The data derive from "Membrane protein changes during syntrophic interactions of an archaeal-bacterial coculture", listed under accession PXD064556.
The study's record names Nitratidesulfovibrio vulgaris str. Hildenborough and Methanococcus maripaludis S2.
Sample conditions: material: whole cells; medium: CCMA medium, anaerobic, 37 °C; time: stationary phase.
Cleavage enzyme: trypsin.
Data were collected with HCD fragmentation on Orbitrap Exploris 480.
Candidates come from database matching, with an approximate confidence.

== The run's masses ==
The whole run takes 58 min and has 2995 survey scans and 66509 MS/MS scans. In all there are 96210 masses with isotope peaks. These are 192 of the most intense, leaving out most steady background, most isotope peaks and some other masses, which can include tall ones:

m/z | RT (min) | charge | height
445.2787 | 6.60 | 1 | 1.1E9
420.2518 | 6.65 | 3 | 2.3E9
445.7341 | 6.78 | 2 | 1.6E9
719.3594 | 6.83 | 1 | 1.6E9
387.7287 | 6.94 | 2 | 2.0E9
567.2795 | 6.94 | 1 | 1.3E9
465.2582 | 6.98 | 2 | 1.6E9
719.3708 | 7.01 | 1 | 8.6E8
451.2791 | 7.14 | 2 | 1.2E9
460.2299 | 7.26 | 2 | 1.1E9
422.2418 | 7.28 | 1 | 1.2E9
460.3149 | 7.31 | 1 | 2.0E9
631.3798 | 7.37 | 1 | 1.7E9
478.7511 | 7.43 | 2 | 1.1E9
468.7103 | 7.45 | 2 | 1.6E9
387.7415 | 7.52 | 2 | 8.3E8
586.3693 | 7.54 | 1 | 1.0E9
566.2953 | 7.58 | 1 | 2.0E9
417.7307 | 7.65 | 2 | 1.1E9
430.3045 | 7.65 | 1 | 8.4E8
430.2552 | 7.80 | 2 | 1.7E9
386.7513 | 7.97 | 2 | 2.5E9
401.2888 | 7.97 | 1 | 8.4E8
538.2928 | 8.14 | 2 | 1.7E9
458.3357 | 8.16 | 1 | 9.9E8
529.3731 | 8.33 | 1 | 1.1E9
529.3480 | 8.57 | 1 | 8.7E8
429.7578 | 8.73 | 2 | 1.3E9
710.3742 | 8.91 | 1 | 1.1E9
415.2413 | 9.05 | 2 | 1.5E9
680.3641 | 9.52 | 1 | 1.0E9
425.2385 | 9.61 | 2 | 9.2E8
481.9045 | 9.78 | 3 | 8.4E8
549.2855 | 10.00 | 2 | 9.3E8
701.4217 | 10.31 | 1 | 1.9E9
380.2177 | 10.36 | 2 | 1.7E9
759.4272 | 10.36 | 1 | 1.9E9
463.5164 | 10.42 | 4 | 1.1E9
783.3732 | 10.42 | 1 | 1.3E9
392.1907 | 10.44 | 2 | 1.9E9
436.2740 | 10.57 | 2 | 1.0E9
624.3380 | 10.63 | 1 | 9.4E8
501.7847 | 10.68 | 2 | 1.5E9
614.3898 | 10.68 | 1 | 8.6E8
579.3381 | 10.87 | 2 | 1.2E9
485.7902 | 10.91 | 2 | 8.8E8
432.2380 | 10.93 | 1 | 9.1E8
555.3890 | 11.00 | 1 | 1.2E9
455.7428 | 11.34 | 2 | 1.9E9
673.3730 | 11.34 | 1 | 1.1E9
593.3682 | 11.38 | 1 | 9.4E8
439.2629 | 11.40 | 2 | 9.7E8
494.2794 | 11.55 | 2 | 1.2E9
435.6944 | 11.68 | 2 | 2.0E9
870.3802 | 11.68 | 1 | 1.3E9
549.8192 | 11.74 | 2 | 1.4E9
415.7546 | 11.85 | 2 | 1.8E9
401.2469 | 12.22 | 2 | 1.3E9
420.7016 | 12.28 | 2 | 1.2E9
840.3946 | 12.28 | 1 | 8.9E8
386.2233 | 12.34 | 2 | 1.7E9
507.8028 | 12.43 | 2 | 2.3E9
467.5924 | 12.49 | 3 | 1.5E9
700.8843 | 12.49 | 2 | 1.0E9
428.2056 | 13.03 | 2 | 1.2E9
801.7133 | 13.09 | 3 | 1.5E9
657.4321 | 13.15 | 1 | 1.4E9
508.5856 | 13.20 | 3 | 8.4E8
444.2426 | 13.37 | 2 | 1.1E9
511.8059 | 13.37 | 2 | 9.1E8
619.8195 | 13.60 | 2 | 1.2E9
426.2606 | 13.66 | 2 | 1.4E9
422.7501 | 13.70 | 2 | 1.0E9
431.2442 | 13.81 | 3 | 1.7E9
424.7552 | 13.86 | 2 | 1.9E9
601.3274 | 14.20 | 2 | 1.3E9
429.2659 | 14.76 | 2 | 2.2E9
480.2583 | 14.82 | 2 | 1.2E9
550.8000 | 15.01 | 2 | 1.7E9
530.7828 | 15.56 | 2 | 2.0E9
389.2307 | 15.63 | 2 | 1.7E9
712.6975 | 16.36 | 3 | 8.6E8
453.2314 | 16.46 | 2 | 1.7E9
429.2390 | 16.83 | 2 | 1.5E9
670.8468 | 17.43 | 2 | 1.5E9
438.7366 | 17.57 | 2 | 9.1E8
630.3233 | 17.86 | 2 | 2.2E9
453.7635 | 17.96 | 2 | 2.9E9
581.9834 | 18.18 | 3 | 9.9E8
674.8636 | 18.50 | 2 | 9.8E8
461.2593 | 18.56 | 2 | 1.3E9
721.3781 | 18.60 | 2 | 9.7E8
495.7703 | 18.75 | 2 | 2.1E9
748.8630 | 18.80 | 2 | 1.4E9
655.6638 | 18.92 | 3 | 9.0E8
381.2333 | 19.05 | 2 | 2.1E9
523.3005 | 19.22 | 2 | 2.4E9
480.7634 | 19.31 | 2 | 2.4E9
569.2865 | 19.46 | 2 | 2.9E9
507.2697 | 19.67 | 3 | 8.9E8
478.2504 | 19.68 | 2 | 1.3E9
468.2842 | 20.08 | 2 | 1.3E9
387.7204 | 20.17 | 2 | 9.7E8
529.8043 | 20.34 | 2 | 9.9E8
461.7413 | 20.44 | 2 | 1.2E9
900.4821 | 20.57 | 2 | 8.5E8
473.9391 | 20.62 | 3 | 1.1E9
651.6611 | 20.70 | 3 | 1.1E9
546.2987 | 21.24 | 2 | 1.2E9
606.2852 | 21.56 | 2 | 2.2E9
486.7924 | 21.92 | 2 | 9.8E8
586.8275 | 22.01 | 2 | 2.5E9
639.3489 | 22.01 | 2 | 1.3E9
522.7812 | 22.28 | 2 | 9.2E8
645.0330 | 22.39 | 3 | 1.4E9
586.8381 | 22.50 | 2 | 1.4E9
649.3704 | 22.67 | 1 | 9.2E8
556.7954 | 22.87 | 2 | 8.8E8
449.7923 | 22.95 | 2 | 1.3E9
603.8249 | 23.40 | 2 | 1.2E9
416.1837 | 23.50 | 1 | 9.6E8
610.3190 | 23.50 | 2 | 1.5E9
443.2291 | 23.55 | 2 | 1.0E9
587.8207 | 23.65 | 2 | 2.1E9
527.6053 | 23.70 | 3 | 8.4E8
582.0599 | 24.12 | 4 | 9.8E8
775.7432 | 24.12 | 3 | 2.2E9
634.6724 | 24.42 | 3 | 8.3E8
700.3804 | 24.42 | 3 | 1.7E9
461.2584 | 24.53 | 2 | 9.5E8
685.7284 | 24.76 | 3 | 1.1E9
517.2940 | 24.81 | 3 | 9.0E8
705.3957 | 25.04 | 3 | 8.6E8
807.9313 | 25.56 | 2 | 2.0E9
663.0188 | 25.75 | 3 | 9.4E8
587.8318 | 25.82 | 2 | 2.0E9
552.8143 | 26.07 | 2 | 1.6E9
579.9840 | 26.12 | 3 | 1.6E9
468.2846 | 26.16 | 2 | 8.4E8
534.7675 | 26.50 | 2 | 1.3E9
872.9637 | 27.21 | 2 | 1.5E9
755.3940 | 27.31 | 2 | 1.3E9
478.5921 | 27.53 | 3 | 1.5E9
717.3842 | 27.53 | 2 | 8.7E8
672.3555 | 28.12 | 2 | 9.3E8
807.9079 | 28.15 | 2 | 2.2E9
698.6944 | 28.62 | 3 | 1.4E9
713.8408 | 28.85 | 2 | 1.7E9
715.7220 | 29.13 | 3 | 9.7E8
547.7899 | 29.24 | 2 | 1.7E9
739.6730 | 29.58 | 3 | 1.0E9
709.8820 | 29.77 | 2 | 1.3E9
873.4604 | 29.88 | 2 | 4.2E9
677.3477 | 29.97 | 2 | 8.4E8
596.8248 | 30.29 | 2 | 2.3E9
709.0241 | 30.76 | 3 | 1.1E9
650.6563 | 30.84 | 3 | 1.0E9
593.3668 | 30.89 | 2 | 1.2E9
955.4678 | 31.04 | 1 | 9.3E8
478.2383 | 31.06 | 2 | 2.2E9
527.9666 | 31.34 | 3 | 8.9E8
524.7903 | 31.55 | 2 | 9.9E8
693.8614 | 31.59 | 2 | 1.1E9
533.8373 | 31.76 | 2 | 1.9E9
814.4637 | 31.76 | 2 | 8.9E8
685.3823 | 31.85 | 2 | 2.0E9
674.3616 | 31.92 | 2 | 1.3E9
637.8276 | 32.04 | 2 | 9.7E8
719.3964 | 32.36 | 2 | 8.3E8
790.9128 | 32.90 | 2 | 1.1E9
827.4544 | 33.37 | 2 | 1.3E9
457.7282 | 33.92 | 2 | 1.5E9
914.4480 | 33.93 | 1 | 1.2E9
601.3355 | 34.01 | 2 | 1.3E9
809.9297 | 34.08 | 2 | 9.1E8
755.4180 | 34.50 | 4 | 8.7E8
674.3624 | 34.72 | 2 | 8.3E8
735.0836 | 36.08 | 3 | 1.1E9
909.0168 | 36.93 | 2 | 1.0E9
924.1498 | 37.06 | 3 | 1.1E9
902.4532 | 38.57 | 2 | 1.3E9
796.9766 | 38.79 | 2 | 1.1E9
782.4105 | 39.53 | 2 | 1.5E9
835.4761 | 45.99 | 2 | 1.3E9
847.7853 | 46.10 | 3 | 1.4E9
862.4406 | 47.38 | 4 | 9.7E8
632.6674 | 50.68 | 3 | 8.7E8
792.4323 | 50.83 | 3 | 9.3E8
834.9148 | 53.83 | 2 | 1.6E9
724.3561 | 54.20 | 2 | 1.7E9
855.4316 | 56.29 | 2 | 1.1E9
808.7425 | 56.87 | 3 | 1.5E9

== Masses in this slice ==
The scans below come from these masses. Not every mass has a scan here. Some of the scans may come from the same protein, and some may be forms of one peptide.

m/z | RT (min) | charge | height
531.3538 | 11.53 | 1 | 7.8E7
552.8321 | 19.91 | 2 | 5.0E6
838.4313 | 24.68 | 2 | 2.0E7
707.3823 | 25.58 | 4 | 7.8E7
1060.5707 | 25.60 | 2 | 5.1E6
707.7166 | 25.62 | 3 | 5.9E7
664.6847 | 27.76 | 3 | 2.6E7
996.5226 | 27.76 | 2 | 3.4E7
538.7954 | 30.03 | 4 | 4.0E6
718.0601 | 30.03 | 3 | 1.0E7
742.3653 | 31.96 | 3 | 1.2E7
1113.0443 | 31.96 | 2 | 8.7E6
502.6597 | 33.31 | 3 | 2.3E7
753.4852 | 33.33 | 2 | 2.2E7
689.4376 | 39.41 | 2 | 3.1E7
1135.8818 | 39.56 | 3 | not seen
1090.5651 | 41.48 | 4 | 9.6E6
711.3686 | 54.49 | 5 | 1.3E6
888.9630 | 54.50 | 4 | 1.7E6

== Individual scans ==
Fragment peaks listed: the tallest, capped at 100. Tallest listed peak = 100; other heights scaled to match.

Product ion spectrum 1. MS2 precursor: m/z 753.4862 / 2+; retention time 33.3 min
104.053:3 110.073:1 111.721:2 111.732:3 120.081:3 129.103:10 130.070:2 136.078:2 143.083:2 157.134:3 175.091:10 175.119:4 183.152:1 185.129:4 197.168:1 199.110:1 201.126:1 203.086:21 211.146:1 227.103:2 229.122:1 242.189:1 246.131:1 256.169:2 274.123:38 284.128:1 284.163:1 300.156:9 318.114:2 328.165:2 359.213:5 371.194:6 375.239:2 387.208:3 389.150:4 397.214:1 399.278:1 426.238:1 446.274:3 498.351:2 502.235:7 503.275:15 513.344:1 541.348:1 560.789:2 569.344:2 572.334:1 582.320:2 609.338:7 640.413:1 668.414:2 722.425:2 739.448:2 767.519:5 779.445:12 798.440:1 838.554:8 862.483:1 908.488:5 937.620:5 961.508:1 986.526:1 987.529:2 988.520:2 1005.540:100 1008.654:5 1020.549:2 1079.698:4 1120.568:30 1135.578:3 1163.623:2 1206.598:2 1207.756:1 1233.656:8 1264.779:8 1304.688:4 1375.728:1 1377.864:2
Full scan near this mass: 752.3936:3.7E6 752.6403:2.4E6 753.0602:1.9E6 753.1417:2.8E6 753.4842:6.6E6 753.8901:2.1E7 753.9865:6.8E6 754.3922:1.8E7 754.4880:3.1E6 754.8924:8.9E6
Ranked matches:
1. KIGGAAAVAGVIPLLR	0.90
Protein: PBS lyase HEAT domain protein repeat-containing protein (DVU_2077, Q72AC0, Nitratidesulfovibrio vulgaris)
Marked peaks:
175.12,y1
242.19,b2
541.35,a7
569.34,b7
640.41,a8
668.41,b8
722.43,b9-NH3
739.45,b9
767.52,y7
779.45,b10-NH3
838.55,y8
937.62,y9
1008.65,y10
1079.70,y11
1207.76,y13
1264.78,y14
1377.86,y15
Likely co-fragmented peptide: MAALDPEGLYATVR (2+), giving b2 203.09, b3 274.12, y3 375.24, b4 387.21, y4 446.27, b5 502.24, y5 609.34, y8 908.49, y9 1005.54, y10 1120.57, y11 1233.66, y12 1304.69, y13 1375.73

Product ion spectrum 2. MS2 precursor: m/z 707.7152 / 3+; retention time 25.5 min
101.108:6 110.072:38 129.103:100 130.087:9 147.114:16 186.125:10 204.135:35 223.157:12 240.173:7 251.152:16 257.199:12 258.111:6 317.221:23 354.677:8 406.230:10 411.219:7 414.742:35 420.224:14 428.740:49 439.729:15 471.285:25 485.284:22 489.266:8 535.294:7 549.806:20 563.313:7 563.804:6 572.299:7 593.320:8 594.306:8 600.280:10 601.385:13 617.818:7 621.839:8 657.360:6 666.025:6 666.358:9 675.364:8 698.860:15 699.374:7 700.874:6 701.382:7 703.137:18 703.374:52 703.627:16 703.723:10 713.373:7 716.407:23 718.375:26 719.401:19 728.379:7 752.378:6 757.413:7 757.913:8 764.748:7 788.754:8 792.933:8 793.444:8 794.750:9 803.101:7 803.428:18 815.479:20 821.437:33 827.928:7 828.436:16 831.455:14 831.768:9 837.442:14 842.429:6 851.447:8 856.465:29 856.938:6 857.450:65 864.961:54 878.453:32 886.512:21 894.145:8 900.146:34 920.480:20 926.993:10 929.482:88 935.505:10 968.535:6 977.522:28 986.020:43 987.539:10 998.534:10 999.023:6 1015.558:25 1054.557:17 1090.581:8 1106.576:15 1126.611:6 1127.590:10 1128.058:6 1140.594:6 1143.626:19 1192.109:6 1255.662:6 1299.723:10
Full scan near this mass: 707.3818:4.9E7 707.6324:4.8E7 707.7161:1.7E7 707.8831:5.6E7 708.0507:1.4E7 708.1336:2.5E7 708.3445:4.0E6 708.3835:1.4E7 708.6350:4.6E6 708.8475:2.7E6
Ranked matches:
1. HLQSQNIGVQEAVDNALRK isolated at M+1	0.99
Protein: PBS lyase HEAT domain protein repeat-containing protein (DVU_2077, Q72AC0, Nitratidesulfovibrio vulgaris)
Marked peaks:
101.11,immonium K
110.07,immonium H
129.10,y1-H2O
130.09,y1-NH3
147.11,y1
223.16,a2
251.15,b2
354.68,b6 2+
411.22,b7 2+
439.73,b8 2+
489.27,b9 2+
563.31,y10-H2O 2+
563.80,y10-NH3 2+
594.31,b5
601.39,y5
617.82,b11 2+
621.84,y11 2+
699.37,y6-NH3
701.38,precursor-H2O 3+
716.41,y6
803.43,b7-H2O
815.48,y7
821.44,b7
878.45,b8
886.51,y8
926.99,y17-NH3 2+
935.51,y17 2+
977.52,b9
998.53,y9-NH3
1015.56,y9
1126.61,y10-NH3
1143.63,y10
1299.72,y12

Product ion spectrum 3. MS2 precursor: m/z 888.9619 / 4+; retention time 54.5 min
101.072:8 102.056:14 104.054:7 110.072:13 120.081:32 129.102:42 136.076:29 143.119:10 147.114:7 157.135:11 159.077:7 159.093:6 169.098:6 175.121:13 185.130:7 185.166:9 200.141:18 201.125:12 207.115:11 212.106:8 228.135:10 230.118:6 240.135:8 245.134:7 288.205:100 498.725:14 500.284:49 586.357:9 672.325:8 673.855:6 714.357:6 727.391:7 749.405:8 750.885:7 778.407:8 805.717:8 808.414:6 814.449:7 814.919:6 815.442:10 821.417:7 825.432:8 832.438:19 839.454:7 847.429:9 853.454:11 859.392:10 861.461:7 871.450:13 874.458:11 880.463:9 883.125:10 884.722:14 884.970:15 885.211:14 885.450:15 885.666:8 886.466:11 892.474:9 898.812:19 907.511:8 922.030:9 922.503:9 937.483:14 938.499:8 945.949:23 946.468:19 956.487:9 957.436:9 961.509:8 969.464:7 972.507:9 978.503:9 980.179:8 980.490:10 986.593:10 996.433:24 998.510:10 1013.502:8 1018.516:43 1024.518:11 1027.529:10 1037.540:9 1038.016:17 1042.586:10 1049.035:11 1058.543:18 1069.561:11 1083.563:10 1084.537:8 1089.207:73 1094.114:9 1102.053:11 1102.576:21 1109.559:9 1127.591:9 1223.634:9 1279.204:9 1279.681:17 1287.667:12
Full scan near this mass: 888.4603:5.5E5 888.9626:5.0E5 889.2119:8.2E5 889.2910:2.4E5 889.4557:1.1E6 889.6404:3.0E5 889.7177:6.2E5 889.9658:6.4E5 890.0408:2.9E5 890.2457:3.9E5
Ranked matches:
1. NISMDILRDIGRDEFDALKQLLHDEDPDIR	0.90
Protein: PBS lyase HEAT domain protein repeat-containing protein (DVU_2077, Q72AC0, Nitratidesulfovibrio vulgaris)
Marked peaks:
101.07,immonium Q
102.06,immonium E
104.05,immonium M
110.07,immonium H
120.08,immonium F
157.14,int(AL-CO)
175.12,y1
185.13,int(AL)
200.14,a2
201.13,int(IS)
228.14,b2
288.21,y2
498.73,y8 2+
500.28,y4
814.92,b14 2+
815.44,b21 3+
832.44,y21 3+
859.39,y7
880.46,y15-H2O 2+
898.81,b23 3+
945.95,b16 2+
980.18,b25 3+
996.43,y8
1018.52,b26 3+
1027.53,y17 2+
1038.02,b18 2+
1058.54,b9
1089.21,b28 3+
1102.05,b19 2+
1279.20,b22 2+

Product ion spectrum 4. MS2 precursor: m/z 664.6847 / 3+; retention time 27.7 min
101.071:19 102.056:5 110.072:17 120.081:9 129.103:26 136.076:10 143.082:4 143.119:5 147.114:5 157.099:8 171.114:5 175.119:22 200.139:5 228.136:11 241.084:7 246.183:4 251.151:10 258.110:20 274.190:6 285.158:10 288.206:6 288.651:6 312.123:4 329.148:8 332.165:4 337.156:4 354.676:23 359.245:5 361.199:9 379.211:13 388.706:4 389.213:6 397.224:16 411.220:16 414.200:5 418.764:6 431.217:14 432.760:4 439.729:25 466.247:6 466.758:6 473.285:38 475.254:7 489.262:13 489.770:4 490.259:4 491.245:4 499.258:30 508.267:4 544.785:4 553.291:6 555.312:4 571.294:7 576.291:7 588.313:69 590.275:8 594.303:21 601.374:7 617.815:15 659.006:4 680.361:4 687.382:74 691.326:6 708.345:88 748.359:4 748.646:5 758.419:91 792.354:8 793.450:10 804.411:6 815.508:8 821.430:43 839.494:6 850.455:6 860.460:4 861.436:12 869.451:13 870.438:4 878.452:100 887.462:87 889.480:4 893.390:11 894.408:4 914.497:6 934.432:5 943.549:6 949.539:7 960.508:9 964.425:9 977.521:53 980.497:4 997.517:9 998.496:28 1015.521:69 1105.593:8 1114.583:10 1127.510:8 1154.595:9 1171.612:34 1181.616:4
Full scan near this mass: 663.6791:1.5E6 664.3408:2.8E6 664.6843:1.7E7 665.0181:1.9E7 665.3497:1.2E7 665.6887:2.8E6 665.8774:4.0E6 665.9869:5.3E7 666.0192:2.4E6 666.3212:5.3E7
Ranked matches:
1. HLQSQNIGVQEAVDNALR	0.99
Protein: PBS lyase HEAT domain protein repeat-containing protein (DVU_2077, Q72AC0, Nitratidesulfovibrio vulgaris)
Marked peaks:
101.07,immonium Q
102.06,immonium E
110.07,immonium H
129.10,int(GV-CO)
143.12,int(IG-CO)
157.10,int(GV)
171.11,int(IG)
175.12,y1
200.14,int(NI-CO)
228.14,int(NI)
251.15,b2
258.11,int(QE)
285.16,int(NIG)
288.21,y2
288.65,b5-H2O 2+
329.15,int(QEA)
354.68,b6 2+
359.25,y3
361.20,b3-H2O
379.21,b3
411.22,b7 2+
414.20,int(GVQE)
431.22,b8-NH3 2+
439.73,b8 2+
466.25,b4
473.29,y4
489.26,b9 2+
499.26,y9-H2O 2+
508.27,y9 2+
544.79,b10-NH3 2+
553.29,b10 2+
576.29,b5-H2O
588.31,y5
594.30,b5
617.82,b11 2+
659.01,precursor-NH3 3+
687.38,y6
708.35,b6
758.42,y7
804.41,b7-NH3
821.43,b7
850.46,a8
869.45,y8-H2O
870.44,y8-NH3
878.45,b8
887.46,y8
977.52,b9
997.52,y9-H2O
998.50,y9-NH3
1015.52,y9
1114.58,y10
1154.60,y11-NH3
1171.61,y11

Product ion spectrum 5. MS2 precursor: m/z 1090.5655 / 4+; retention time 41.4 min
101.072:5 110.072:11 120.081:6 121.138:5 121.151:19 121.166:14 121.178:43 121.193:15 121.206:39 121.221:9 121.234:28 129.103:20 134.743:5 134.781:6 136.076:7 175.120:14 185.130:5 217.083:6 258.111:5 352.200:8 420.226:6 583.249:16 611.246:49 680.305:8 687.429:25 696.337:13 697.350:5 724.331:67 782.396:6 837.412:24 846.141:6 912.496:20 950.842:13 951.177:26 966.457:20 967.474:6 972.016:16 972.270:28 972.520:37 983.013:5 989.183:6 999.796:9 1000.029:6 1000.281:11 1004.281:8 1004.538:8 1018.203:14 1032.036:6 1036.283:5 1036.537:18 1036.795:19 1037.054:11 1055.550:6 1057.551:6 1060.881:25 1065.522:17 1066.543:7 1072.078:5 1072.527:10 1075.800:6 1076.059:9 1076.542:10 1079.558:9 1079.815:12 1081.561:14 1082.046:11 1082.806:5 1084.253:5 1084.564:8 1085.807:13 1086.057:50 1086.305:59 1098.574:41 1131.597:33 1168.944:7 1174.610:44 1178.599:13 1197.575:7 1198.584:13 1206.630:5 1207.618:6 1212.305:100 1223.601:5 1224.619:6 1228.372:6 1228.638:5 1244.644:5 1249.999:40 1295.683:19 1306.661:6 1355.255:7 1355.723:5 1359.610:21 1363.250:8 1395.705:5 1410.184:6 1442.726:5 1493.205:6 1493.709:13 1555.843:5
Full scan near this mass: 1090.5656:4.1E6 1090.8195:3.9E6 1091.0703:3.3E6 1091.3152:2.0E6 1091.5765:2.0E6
Ranked matches:
1. SEEQHILEVLQSDDAEQVREAAYSAGELRLEAAVPHLVR isolated at M+1	0.85
2. anything else	0.15
Protein: PBS lyase HEAT domain protein repeat-containing protein (DVU_2077, Q72AC0, Nitratidesulfovibrio vulgaris)
Marked peaks:
101.07,immonium Q
110.07,immonium H
136.08,immonium Y
175.12,y1
217.08,b2
258.11,int(EQ)
583.25,a5
611.25,b5
687.43,y12 2+
696.34,a6
697.35,b12 2+
724.33,b6
837.41,b7
912.50,y25 3+
950.84,y26 3+
951.18,y26 3+ iso1
966.46,b8
989.18,y27 3+
1018.20,y28 3+
1060.88,y29 3+
1065.52,b9
1085.81,precursor-H2O 4+
1086.06,precursor-NH3 4+
1086.31,precursor-NH3 4+ iso1
1098.57,y30 3+
1131.60,y31 3+
1174.61,y32 3+
1178.60,b10
1212.31,y33 3+
1250.00,y34 3+
1295.68,y35 3+
1306.66,b11
1493.21,b27 2+
1493.71,b27 2+ iso1

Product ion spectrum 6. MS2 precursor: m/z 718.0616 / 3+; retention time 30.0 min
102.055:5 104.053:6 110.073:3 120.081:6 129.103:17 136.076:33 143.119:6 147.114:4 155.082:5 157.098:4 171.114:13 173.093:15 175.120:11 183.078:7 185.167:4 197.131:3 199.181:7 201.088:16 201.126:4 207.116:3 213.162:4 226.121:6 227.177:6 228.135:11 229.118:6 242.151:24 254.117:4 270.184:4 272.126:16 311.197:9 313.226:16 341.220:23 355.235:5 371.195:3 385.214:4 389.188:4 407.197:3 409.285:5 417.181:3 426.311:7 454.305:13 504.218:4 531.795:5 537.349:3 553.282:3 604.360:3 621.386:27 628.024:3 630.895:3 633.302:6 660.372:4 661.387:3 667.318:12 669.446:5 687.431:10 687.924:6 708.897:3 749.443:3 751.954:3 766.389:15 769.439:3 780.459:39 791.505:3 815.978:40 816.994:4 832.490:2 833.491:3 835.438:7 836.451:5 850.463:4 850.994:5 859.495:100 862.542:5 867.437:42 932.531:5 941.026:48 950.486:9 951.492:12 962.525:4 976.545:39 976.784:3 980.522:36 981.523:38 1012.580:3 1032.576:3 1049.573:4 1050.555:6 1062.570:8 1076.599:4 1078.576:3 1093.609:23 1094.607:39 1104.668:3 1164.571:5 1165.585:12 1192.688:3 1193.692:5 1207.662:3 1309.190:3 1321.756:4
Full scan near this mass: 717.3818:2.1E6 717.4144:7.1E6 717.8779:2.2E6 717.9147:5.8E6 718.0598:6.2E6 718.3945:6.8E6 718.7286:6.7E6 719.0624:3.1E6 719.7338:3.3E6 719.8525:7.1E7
Ranked matches:
1. EAAYSAGELRLEAAVPHLVR	0.99
Protein: PBS lyase HEAT domain protein repeat-containing protein (DVU_2077, Q72AC0, Nitratidesulfovibrio vulgaris)
Marked peaks:
102.06,a1
110.07,immonium H
136.08,immonium Y
143.12,int(AV-CO)
171.11,int(AV)
173.09,a2
175.12,y1
183.08,b2-H2O
185.17,int(LV-CO)
197.13,int(VP)
201.09,b2
213.16,int(LV)
242.15,int(AAV)
254.12,b3-H2O
272.13,b3
311.20,y5 2+
371.20,int(AGEL)
417.18,b4-H2O
604.36,y5-NH3
621.39,y5
687.43,y12 2+
751.95,y13 2+
766.39,b15 2+
780.46,y14 2+
815.98,y15 2+
859.50,y16 2+
941.03,y17 2+
976.55,y18 2+
980.52,b19-H2O 2+
1104.67,y10

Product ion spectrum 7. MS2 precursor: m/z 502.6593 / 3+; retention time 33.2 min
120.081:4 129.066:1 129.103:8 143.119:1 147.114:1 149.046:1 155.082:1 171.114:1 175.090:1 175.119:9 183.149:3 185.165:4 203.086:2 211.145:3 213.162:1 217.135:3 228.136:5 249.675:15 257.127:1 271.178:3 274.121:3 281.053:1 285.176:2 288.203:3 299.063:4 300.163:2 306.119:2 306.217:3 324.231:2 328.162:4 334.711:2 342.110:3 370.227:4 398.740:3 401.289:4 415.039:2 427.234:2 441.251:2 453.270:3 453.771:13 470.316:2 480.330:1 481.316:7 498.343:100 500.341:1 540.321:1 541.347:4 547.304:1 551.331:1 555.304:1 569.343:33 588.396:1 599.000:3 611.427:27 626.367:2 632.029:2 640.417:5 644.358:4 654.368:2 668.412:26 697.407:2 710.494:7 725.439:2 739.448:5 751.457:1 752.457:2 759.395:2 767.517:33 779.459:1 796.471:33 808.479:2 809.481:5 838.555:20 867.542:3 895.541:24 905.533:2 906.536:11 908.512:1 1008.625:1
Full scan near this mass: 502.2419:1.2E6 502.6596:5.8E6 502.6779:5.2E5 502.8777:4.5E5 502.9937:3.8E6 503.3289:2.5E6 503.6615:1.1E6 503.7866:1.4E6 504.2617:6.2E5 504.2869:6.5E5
The same neutral mass as scan 1, in a different charge state and at about the same time. Recurring here: that scan's b7, b8, b9, y1, y7 and y8.
Ranked matches:
1. KIGGAAAVAGVIPLLR	0.99
Protein: PBS lyase HEAT domain protein repeat-containing protein (DVU_2077, Q72AC0, Nitratidesulfovibrio vulgaris)
Marked peaks:
129.07,int(GA)
143.12,int(IG-CO)
171.11,int(IG)
175.12,y1
183.15,int(IP-CO)
185.17,int(VI-CO)
211.15,int(IP)
213.16,int(VI)
228.14,int(IGG)
249.68,y4 2+
257.13,int(GGAA)
271.18,y2-NH3
285.18,b7 2+
288.20,y2
306.22,y5 2+
324.23,int(IPL)
334.71,b8 2+
370.23,b9 2+
398.74,b10 2+
401.29,y3
480.33,y4-H2O
481.32,y4-NH3
498.34,y4
541.35,a7
551.33,b7-H2O
569.34,b7
611.43,y5
640.42,a8
668.41,b8
710.49,y6
739.45,b9
767.52,y7
796.47,b10
838.56,y8
867.54,a11
895.54,b11
1008.63,b12

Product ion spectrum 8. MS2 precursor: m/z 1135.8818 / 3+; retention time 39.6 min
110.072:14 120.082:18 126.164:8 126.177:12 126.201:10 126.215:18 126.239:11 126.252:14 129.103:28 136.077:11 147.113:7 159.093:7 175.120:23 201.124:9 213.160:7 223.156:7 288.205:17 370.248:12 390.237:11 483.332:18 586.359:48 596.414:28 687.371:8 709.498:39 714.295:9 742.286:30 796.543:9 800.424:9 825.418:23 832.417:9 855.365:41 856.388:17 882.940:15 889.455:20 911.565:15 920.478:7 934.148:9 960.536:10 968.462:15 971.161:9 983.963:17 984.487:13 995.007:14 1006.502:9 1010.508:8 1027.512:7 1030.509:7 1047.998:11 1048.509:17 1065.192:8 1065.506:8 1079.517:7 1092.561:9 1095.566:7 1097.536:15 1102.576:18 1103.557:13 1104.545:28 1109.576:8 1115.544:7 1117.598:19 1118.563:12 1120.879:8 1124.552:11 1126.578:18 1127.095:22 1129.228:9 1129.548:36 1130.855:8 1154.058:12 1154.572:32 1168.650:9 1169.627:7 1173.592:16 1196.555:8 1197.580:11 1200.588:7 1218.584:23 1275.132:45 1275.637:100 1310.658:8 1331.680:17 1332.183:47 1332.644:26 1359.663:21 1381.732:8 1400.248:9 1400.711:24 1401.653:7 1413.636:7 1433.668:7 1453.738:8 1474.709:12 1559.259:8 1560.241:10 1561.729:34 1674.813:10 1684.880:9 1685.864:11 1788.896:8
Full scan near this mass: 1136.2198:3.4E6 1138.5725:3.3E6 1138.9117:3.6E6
Ranked matches:
1. MSEEQHILEVLQSDDAEQVREAAYSAGELR isolated at M+2	0.90
Protein: PBS lyase HEAT domain protein repeat-containing protein (DVU_2077, Q72AC0, Nitratidesulfovibrio vulgaris)
Marked peaks:
110.07,immonium H
136.08,immonium Y
175.12,y1
288.21,y2
714.30,a6
742.29,b6
825.42,y15 2+
855.37,b7
882.94,y16 2+
968.46,b8
983.96,y18 2+
1048.00,y19 2+
1048.51,y10-H2O
1104.55,y20 2+
1129.55,precursor-NH3 3+
1154.06,y21 2+
1196.56,b10
1218.58,y22 2+
1275.13,y23 2+
1275.64,y23 2+ iso1
1331.68,y24 2+
1332.18,y24 2+ iso1

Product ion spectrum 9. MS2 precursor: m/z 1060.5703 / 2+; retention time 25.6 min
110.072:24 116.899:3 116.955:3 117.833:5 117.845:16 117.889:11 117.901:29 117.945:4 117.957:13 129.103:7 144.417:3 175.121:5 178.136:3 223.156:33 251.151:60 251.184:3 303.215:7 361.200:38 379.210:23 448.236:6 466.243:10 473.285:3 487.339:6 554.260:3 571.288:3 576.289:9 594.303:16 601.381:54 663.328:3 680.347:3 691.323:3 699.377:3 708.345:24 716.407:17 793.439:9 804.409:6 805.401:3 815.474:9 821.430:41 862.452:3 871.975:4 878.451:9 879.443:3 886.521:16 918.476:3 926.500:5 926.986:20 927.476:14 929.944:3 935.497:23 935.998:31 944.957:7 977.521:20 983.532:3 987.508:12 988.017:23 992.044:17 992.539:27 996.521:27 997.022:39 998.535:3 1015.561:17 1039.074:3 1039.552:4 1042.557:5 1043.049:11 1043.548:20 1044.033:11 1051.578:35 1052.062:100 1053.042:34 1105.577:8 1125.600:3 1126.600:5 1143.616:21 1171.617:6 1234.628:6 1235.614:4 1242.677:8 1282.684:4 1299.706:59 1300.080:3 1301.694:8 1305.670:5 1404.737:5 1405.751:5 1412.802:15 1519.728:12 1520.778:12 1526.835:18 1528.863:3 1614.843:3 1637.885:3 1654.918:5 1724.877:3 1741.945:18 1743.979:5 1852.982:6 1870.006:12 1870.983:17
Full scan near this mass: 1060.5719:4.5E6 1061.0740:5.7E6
Against scan 4, the neutral mass is about 128.09 Da heavier. The peaks in common include that scan's b2, b3, b4, b5, b6, b7, b8 and b9. Shifted by that mass: that scan's y1 to 303.22 (y2 here), y3 to 487.34 (y4 here), y4 to 601.38 (y5 here), y5 to 716.41 (y6 here), y6 to 815.47 (y7 here).
Ranked matches:
1. HLQSQNIGVQEAVDNALRK	0.99
Protein: PBS lyase HEAT domain protein repeat-containing protein (DVU_2077, Q72AC0, Nitratidesulfovibrio vulgaris)
Marked peaks:
110.07,immonium H
129.10,y1-H2O
223.16,a2
251.15,b2
303.22,y2
361.20,b3-H2O
379.21,b3
448.24,b4-H2O
466.24,b4
487.34,y4
576.29,b5-H2O
594.30,b5
601.38,y5
680.35,a6
691.32,b6-NH3
699.38,y6-NH3
708.35,b6
716.41,y6
793.44,a7
804.41,b7-NH3
815.47,y7
821.43,b7
862.45,y16-H2O 2+
878.45,b8
886.52,y8
926.50,y17-H2O 2+
926.99,y17-NH3 2+
935.50,y17 2+
936.00,y17 2+ iso1
977.52,b9
983.53,y18-NH3 2+
987.51,b18 2+
988.02,b18 2+ iso1
992.04,y18 2+
992.54,y18 2+ iso1
998.54,y9-NH3
1015.56,y9
1051.58,precursor-H2O 2+
1052.06,precursor-NH3 2+
1105.58,b10
1125.60,y10-H2O
1126.60,y10-NH3
1143.62,y10
1234.63,b11
1242.68,y11
1282.68,y12-NH3
1299.71,y12
1305.67,b12
1404.74,b13
1405.75,b13 iso1
1412.80,y13
1526.84,y14
1637.89,y15-NH3
1654.92,y15
1724.88,y16-NH3
1741.95,y16
1852.98,y17-NH3
1870.01,y17

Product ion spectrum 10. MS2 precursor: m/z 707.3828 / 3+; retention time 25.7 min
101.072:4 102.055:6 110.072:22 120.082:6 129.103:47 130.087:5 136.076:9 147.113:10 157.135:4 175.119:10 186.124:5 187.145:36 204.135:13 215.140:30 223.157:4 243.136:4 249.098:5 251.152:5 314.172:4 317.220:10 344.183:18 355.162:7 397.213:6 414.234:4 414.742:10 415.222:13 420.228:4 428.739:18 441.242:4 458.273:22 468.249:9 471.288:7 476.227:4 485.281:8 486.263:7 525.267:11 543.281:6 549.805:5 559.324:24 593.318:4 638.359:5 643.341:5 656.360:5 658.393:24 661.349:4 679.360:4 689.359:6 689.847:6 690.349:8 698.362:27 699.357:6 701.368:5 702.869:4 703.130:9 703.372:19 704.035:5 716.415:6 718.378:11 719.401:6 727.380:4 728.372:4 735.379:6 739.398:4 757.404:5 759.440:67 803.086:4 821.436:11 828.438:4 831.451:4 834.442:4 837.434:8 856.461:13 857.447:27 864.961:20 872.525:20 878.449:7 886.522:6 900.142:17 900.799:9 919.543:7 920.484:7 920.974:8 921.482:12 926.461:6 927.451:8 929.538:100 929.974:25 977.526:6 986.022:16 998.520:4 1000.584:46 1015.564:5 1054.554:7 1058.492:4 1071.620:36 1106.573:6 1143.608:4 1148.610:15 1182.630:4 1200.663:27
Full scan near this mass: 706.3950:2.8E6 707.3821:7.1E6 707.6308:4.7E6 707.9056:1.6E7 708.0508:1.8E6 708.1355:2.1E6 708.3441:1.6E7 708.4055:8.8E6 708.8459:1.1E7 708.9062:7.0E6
Same neutral mass as scan 9, at another charge and at about the same time. The peaks in common include scan 9's b2, b7, b8, b9, y6, y8, y9 and y10.
Ranked matches:
1. HLQSQNIGVQEAVDNALRK	0.90
Protein: PBS lyase HEAT domain protein repeat-containing protein (DVU_2077, Q72AC0, Nitratidesulfovibrio vulgaris)
Marked peaks:
101.07,immonium Q
102.06,immonium E
110.07,immonium H
129.10,y1-H2O
130.09,y1-NH3
147.11,y1
223.16,a2
251.15,b2
690.35,b6-H2O
701.37,precursor-H2O 3+
702.87,b13 2+
716.42,y6
821.44,b7
878.45,b8
886.52,y8
977.53,b9
998.52,y9-NH3
1015.56,y9
1143.61,y10

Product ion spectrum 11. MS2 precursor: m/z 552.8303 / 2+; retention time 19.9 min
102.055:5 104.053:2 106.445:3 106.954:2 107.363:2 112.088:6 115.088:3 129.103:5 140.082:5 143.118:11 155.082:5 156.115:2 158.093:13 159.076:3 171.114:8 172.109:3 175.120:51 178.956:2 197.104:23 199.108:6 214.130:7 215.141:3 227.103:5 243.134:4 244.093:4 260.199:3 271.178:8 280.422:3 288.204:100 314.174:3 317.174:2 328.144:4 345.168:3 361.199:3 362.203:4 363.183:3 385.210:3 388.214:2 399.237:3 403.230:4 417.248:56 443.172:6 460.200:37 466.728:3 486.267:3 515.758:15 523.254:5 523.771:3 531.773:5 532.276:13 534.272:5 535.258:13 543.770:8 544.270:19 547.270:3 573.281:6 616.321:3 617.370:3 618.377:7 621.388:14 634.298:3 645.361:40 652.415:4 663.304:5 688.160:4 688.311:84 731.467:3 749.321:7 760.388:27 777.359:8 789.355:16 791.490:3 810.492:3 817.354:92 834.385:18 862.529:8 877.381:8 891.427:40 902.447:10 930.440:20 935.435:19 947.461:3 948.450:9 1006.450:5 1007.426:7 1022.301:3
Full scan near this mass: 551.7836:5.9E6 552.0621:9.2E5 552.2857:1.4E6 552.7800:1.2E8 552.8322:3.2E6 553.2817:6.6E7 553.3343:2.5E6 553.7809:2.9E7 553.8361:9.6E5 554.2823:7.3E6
Ranked matches:
1. LEAAVPHLVR	0.85
2. anything else	0.15
Protein: PBS lyase HEAT domain protein repeat-containing protein (DVU_2077, Q72AC0, Nitratidesulfovibrio vulgaris)
Marked peaks:
102.06,immonium E
112.09,immonium R-NH3
158.09,y1-NH3
175.12,y1
215.14,a2
243.13,b2
314.17,b3
385.21,b4
621.39,y5
791.49,y7
862.53,y8
Likely co-fragmented peptide: GRMDLDELR (2+), giving b2 214.13, y2 288.20, y3 417.25, b4 460.20, y4 532.28, b5 573.28, y5 645.36, b6 688.31, y6 760.39, b7 817.35, y7 891.43, b8 930.44

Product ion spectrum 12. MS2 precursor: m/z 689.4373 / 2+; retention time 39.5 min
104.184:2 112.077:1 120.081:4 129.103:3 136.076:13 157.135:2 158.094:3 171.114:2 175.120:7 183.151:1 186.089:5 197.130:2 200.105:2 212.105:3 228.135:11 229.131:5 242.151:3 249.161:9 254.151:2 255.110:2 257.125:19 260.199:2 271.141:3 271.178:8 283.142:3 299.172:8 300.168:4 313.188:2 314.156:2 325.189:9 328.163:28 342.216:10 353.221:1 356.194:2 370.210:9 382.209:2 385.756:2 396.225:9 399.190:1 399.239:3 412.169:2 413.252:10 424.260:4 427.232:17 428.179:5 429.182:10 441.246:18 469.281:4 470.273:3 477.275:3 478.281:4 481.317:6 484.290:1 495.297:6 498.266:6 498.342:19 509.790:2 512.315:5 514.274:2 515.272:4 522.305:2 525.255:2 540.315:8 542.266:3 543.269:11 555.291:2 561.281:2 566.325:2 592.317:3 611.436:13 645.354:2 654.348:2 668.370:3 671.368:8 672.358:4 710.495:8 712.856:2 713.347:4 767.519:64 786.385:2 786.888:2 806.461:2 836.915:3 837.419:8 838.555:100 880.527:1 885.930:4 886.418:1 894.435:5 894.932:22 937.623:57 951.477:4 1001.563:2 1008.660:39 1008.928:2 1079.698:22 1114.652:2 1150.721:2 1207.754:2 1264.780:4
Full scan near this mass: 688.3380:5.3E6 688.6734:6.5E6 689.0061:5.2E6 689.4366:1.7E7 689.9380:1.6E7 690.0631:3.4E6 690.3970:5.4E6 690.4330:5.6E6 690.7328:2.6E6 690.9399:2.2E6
Against scan 7, the neutral mass is about 128.10 Da lighter. Recurring here: scan 7's y1, y4, y6, y7 and y8. Shifted by that mass: scan 7's b7 to 441.25 (b6 here), b8 to 540.32 (b7 here), b10 to 668.37 (b9 here), b12 to 880.53 (b11 here).
Ranked matches:
1. IGGAAAVAGVIPLLR	0.99
Protein: PBS lyase HEAT domain protein repeat-containing protein (DVU_2077, Q72AC0, Nitratidesulfovibrio vulgaris)
Marked peaks:
158.09,y1-NH3
171.11,b2
175.12,y1
186.09,int(GGA)
200.11,int(GAA)
228.14,b3
242.15,int(AAV)
257.13,int(GGAA)
271.14,int(GAAA)
271.18,y2-NH3
299.17,b4
313.19,int(AAAV)
342.22,a5
370.21,b5
413.25,a6
441.25,b6
481.32,y4-NH3
498.34,y4
522.31,b7-H2O
540.32,b7
668.37,b9
710.50,y6
767.52,y7
838.56,y8
880.53,b11
937.62,y9
1008.66,y10
1079.70,y11
1207.75,y13
1264.78,y14

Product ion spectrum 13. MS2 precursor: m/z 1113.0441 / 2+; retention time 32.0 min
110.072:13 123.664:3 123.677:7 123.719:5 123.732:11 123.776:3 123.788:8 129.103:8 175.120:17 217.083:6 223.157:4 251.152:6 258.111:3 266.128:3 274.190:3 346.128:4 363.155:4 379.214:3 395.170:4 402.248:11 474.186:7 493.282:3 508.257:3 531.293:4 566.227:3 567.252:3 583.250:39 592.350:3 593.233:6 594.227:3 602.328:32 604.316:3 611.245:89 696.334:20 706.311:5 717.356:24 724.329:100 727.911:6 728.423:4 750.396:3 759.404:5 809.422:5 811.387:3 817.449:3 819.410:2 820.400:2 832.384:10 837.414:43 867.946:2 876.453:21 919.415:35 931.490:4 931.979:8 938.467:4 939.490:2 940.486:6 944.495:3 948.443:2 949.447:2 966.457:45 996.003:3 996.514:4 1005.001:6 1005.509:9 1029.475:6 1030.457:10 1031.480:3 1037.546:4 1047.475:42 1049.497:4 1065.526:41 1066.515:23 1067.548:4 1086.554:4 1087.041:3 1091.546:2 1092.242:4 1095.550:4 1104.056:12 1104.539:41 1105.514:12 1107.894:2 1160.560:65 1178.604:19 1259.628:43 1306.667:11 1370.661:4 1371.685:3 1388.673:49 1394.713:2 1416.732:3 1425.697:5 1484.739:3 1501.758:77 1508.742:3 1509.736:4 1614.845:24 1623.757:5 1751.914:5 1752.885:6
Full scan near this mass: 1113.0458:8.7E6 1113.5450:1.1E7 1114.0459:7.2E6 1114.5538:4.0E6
Ranked matches:
1. SEEQHILEVLQSDDAEQVR	0.99
Protein: PBS lyase HEAT domain protein repeat-containing protein (DVU_2077, Q72AC0, Nitratidesulfovibrio vulgaris)
Marked peaks:
110.07,immonium H
175.12,y1
217.08,b2
223.16,int(HI-CO)
251.15,int(HI)
258.11,int(EQ)
266.13,int(QH)
274.19,y2
346.13,b3
379.21,int(QHI)
395.17,int(EQH)
402.25,y3
474.19,b4
493.28,int(HILE)
508.26,int(EQHI)
531.29,y4
583.25,a5
593.23,b5-H2O
602.33,y5
611.25,b5
696.33,a6
717.36,y6
724.33,b6
809.42,a7
819.41,b7-H2O
832.38,y7
837.41,b7
867.95,y15-NH3 2+
876.45,y15 2+
919.42,y8
931.98,y16-NH3 2+
938.47,a8
940.49,y16 2+
948.44,b8-H2O
949.45,b8-H2O iso1
966.46,b8
996.00,y17-H2O 2+
1005.00,y17 2+
1005.51,y17 2+ iso1
1030.46,y9-NH3
1047.48,y9
1065.53,b9
1104.54,precursor-NH3 2+
1160.56,y10
1178.60,b10
1259.63,y11
1306.67,b11
1370.66,y12-H2O
1388.67,y12
1484.74,y13-NH3
1501.76,y13
1508.74,b13
1509.74,b13 iso1
1614.85,y14
1623.76,b14
1751.91,y15

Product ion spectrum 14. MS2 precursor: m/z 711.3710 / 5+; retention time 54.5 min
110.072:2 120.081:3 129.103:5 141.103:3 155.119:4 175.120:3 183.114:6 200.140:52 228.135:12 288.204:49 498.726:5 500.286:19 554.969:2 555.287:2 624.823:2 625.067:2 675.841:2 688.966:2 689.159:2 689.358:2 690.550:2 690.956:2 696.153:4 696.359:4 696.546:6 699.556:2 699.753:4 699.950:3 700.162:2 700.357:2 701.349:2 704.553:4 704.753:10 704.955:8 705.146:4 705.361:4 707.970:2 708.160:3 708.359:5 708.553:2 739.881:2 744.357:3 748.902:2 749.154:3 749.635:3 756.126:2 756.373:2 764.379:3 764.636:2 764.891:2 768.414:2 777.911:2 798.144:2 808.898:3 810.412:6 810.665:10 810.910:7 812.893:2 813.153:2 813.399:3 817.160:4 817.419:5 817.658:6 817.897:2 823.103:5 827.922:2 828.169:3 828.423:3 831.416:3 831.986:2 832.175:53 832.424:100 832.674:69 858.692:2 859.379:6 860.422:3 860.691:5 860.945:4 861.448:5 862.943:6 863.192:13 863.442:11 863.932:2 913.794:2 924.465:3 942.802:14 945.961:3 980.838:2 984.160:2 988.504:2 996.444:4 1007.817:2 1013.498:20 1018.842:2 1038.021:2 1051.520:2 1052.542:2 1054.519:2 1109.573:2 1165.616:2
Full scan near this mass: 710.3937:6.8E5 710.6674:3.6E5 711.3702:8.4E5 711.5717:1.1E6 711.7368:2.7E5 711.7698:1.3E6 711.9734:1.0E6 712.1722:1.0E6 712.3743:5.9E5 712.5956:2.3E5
The same neutral mass as scan 3, at another charge and at about the same time. Recurring here: that scan's b18 2+, y1, y2, y4, y7, y8, y8 2+ and y21 3+.
Ranked matches:
1. NISMDILRDIGRDEFDALKQLLHDEDPDIR	0.90
Protein: PBS lyase HEAT domain protein repeat-containing protein (DVU_2077, Q72AC0, Nitratidesulfovibrio vulgaris)
Marked peaks:
110.07,immonium H
120.08,immonium F
175.12,y1
200.14,a2
228.14,b2
288.20,y2
498.73,y8 2+
500.29,y4
554.97,y14 3+
675.84,y11 2+
739.88,y12 2+
744.36,y6
832.42,y21 3+
859.38,y7
945.96,b16 2+
996.44,y8
1038.02,b18 2+

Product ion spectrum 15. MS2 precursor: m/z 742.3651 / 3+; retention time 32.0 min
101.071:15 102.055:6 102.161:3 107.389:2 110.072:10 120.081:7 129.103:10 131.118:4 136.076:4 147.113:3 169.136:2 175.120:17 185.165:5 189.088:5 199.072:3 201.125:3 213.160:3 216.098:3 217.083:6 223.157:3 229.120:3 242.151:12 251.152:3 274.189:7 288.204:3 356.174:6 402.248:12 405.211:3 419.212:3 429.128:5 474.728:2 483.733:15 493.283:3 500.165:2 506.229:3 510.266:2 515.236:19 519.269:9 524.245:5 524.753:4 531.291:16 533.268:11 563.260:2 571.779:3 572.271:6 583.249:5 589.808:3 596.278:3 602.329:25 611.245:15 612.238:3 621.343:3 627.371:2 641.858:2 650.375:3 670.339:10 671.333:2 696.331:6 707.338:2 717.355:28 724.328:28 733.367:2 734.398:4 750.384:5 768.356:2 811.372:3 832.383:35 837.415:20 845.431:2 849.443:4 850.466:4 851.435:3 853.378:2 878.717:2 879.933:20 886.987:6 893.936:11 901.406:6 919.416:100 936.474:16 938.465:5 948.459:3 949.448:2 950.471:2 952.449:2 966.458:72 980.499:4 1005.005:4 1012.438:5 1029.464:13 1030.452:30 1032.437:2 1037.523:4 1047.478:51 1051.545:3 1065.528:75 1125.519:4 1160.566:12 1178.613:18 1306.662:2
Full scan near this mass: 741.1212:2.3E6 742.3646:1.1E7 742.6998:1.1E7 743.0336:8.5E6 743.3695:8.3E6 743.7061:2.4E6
Same neutral mass as scan 13, in a different charge state and at about the same time. The peaks in common include that scan's y4, y5, y6, y7, y8, y9, y10 and y17 2+.
Ranked matches:
1. SEEQHILEVLQSDDAEQVR	0.99
Protein: PBS lyase HEAT domain protein repeat-containing protein (DVU_2077, Q72AC0, Nitratidesulfovibrio vulgaris)
Marked peaks:
101.07,immonium Q
102.06,immonium E
110.07,immonium H
175.12,y1
185.17,int(VL-CO)
189.09,a2
199.07,b2-H2O
201.13,int(EV-CO)
213.16,int(VL)
216.10,int(QS)
217.08,b2
223.16,int(HI-CO)
229.12,int(EV)
242.15,int(LQ)
251.15,int(HI)
274.19,y2
402.25,y3
419.21,b7 2+
474.73,b8-H2O 2+
483.73,b8 2+
493.28,int(HILE)
515.24,y9-H2O 2+
524.25,y9 2+
524.75,b9-NH3 2+
531.29,y4
533.27,b9 2+
571.78,y10-H2O 2+
572.27,y10-NH3 2+
583.25,a5
589.81,b10 2+
602.33,y5
611.25,b5
670.34,y17 3+
696.33,a6
717.36,y6
724.33,b6
832.38,y7
837.42,b7
901.41,y8-H2O
919.42,y8
938.47,a8
966.46,b8
1005.01,y17 2+
1029.46,y9-H2O
1030.45,y9-NH3
1047.48,y9
1065.53,b9
1160.57,y10
1178.61,b10
1306.66,b11

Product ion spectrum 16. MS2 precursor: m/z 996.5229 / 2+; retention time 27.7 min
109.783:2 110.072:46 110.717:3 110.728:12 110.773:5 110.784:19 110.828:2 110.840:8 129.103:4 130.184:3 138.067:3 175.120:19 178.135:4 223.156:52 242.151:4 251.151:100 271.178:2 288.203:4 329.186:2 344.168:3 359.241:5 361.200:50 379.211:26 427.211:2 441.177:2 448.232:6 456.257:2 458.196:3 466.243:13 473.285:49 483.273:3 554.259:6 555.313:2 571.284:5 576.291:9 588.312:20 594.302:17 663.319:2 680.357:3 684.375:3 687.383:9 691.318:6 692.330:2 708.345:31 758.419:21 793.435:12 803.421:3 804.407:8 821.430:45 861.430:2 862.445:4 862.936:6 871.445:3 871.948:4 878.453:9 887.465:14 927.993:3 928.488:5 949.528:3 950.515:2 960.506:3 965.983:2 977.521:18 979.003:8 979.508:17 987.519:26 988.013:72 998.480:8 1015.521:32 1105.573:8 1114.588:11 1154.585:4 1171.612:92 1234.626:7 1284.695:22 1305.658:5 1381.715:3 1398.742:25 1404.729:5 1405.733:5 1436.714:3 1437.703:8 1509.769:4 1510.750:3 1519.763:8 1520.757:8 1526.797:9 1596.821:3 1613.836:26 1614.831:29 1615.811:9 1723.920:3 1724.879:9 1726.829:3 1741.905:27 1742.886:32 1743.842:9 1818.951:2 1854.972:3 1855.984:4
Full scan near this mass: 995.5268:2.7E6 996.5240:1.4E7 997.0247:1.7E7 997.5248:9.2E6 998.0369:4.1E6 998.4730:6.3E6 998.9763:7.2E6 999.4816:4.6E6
The same neutral mass as scan 4, in a different charge state and at about the same time. Recurring here: scan 4's y4, y5, y6, y7, y8, y9, y10 and y11.
Ranked matches:
1. HLQSQNIGVQEAVDNALR	0.99
Protein: PBS lyase HEAT domain protein repeat-containing protein (DVU_2077, Q72AC0, Nitratidesulfovibrio vulgaris)
Marked peaks:
110.07,immonium H
175.12,y1
223.16,a2
242.15,int(LQ)
251.15,b2
271.18,y2-NH3
288.20,y2
329.19,int(LQS)
359.24,y3
361.20,b3-H2O
379.21,b3
448.23,b4-H2O
456.26,y4-NH3
466.24,b4
473.29,y4
571.28,y5-NH3
576.29,b5-H2O
588.31,y5
594.30,b5
687.38,y6
691.32,b6-NH3
708.35,b6
758.42,y7
793.44,a7
803.42,b7-H2O
804.41,b7-NH3
821.43,b7
861.43,b8-NH3
862.45,y16-H2O 2+
862.94,y16-NH3 2+
871.45,y16 2+
871.95,y16 2+ iso1
878.45,b8
887.47,y8
927.99,y17 2+
928.49,y17 2+ iso1
949.53,a9
977.52,b9
987.52,precursor-H2O 2+
988.01,precursor-NH3 2+
1015.52,y9
1105.57,b10
1114.59,y10
1154.59,y11-NH3
1171.61,y11
1234.63,b11
1284.70,y12
1305.66,b12
1381.72,y13-NH3
1398.74,y13
1404.73,b13
1405.73,b13 iso1
1509.77,y14-NH3
1519.76,b14
1520.76,b14 iso1
1526.80,y14
1613.84,y15
1614.83,y15 iso1
1724.88,y16-NH3
1741.91,y16
1854.97,y17
1855.98,y17 iso1

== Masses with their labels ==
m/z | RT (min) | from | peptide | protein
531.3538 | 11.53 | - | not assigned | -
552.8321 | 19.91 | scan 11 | LEAAVPHLVR | PBS lyase HEAT domain protein repeat-containing protein (Q72AC0)
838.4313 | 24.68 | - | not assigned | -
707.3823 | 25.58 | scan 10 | HLQSQNIGVQEAVDNALRK | PBS lyase HEAT domain protein repeat-containing protein (Q72AC0)
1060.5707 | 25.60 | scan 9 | HLQSQNIGVQEAVDNALRK | PBS lyase HEAT domain protein repeat-containing protein (Q72AC0)
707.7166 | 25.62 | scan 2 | HLQSQNIGVQEAVDNALRK isolated at M+1 | PBS lyase HEAT domain protein repeat-containing protein (Q72AC0)
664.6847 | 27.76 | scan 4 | HLQSQNIGVQEAVDNALR | PBS lyase HEAT domain protein repeat-containing protein (Q72AC0)
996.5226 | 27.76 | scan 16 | HLQSQNIGVQEAVDNALR | PBS lyase HEAT domain protein repeat-containing protein (Q72AC0)
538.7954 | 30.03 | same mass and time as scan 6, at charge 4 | EAAYSAGELRLEAAVPHLVR | PBS lyase HEAT domain protein repeat-containing protein (Q72AC0)
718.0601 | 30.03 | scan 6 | EAAYSAGELRLEAAVPHLVR | PBS lyase HEAT domain protein repeat-containing protein (Q72AC0)
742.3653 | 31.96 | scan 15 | SEEQHILEVLQSDDAEQVR | PBS lyase HEAT domain protein repeat-containing protein (Q72AC0)
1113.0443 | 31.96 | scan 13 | SEEQHILEVLQSDDAEQVR | PBS lyase HEAT domain protein repeat-containing protein (Q72AC0)
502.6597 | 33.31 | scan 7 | KIGGAAAVAGVIPLLR | PBS lyase HEAT domain protein repeat-containing protein (Q72AC0)
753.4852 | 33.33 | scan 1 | KIGGAAAVAGVIPLLR | PBS lyase HEAT domain protein repeat-containing protein (Q72AC0)
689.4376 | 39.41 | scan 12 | IGGAAAVAGVIPLLR | PBS lyase HEAT domain protein repeat-containing protein (Q72AC0)
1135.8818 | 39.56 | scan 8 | MSEEQHILEVLQSDDAEQVREAAYSAGELR isolated at M+2 | PBS lyase HEAT domain protein repeat-containing protein (Q72AC0)
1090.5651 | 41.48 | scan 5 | SEEQHILEVLQSDDAEQVREAAYSAGELRLEAAVPHLVR isolated at M+1 | PBS lyase HEAT domain protein repeat-containing protein (Q72AC0)
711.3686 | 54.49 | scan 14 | NISMDILRDIGRDEFDALKQLLHDEDPDIR | PBS lyase HEAT domain protein repeat-containing protein (Q72AC0)
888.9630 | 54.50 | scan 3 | NISMDILRDIGRDEFDALKQLLHDEDPDIR | PBS lyase HEAT domain protein repeat-containing protein (Q72AC0)

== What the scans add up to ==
- Scans 1, 2, 3, 4, 5, 6, 7, 8, 9, 10, 11, 12, 13, 14, 15 and 16: 10 peptides of PBS lyase HEAT domain protein repeat-containing protein (DVU_2077, Q72AC0, Nitratidesulfovibrio vulgaris). These scans cover residues 1-74 and 82-111 of its 642 residues.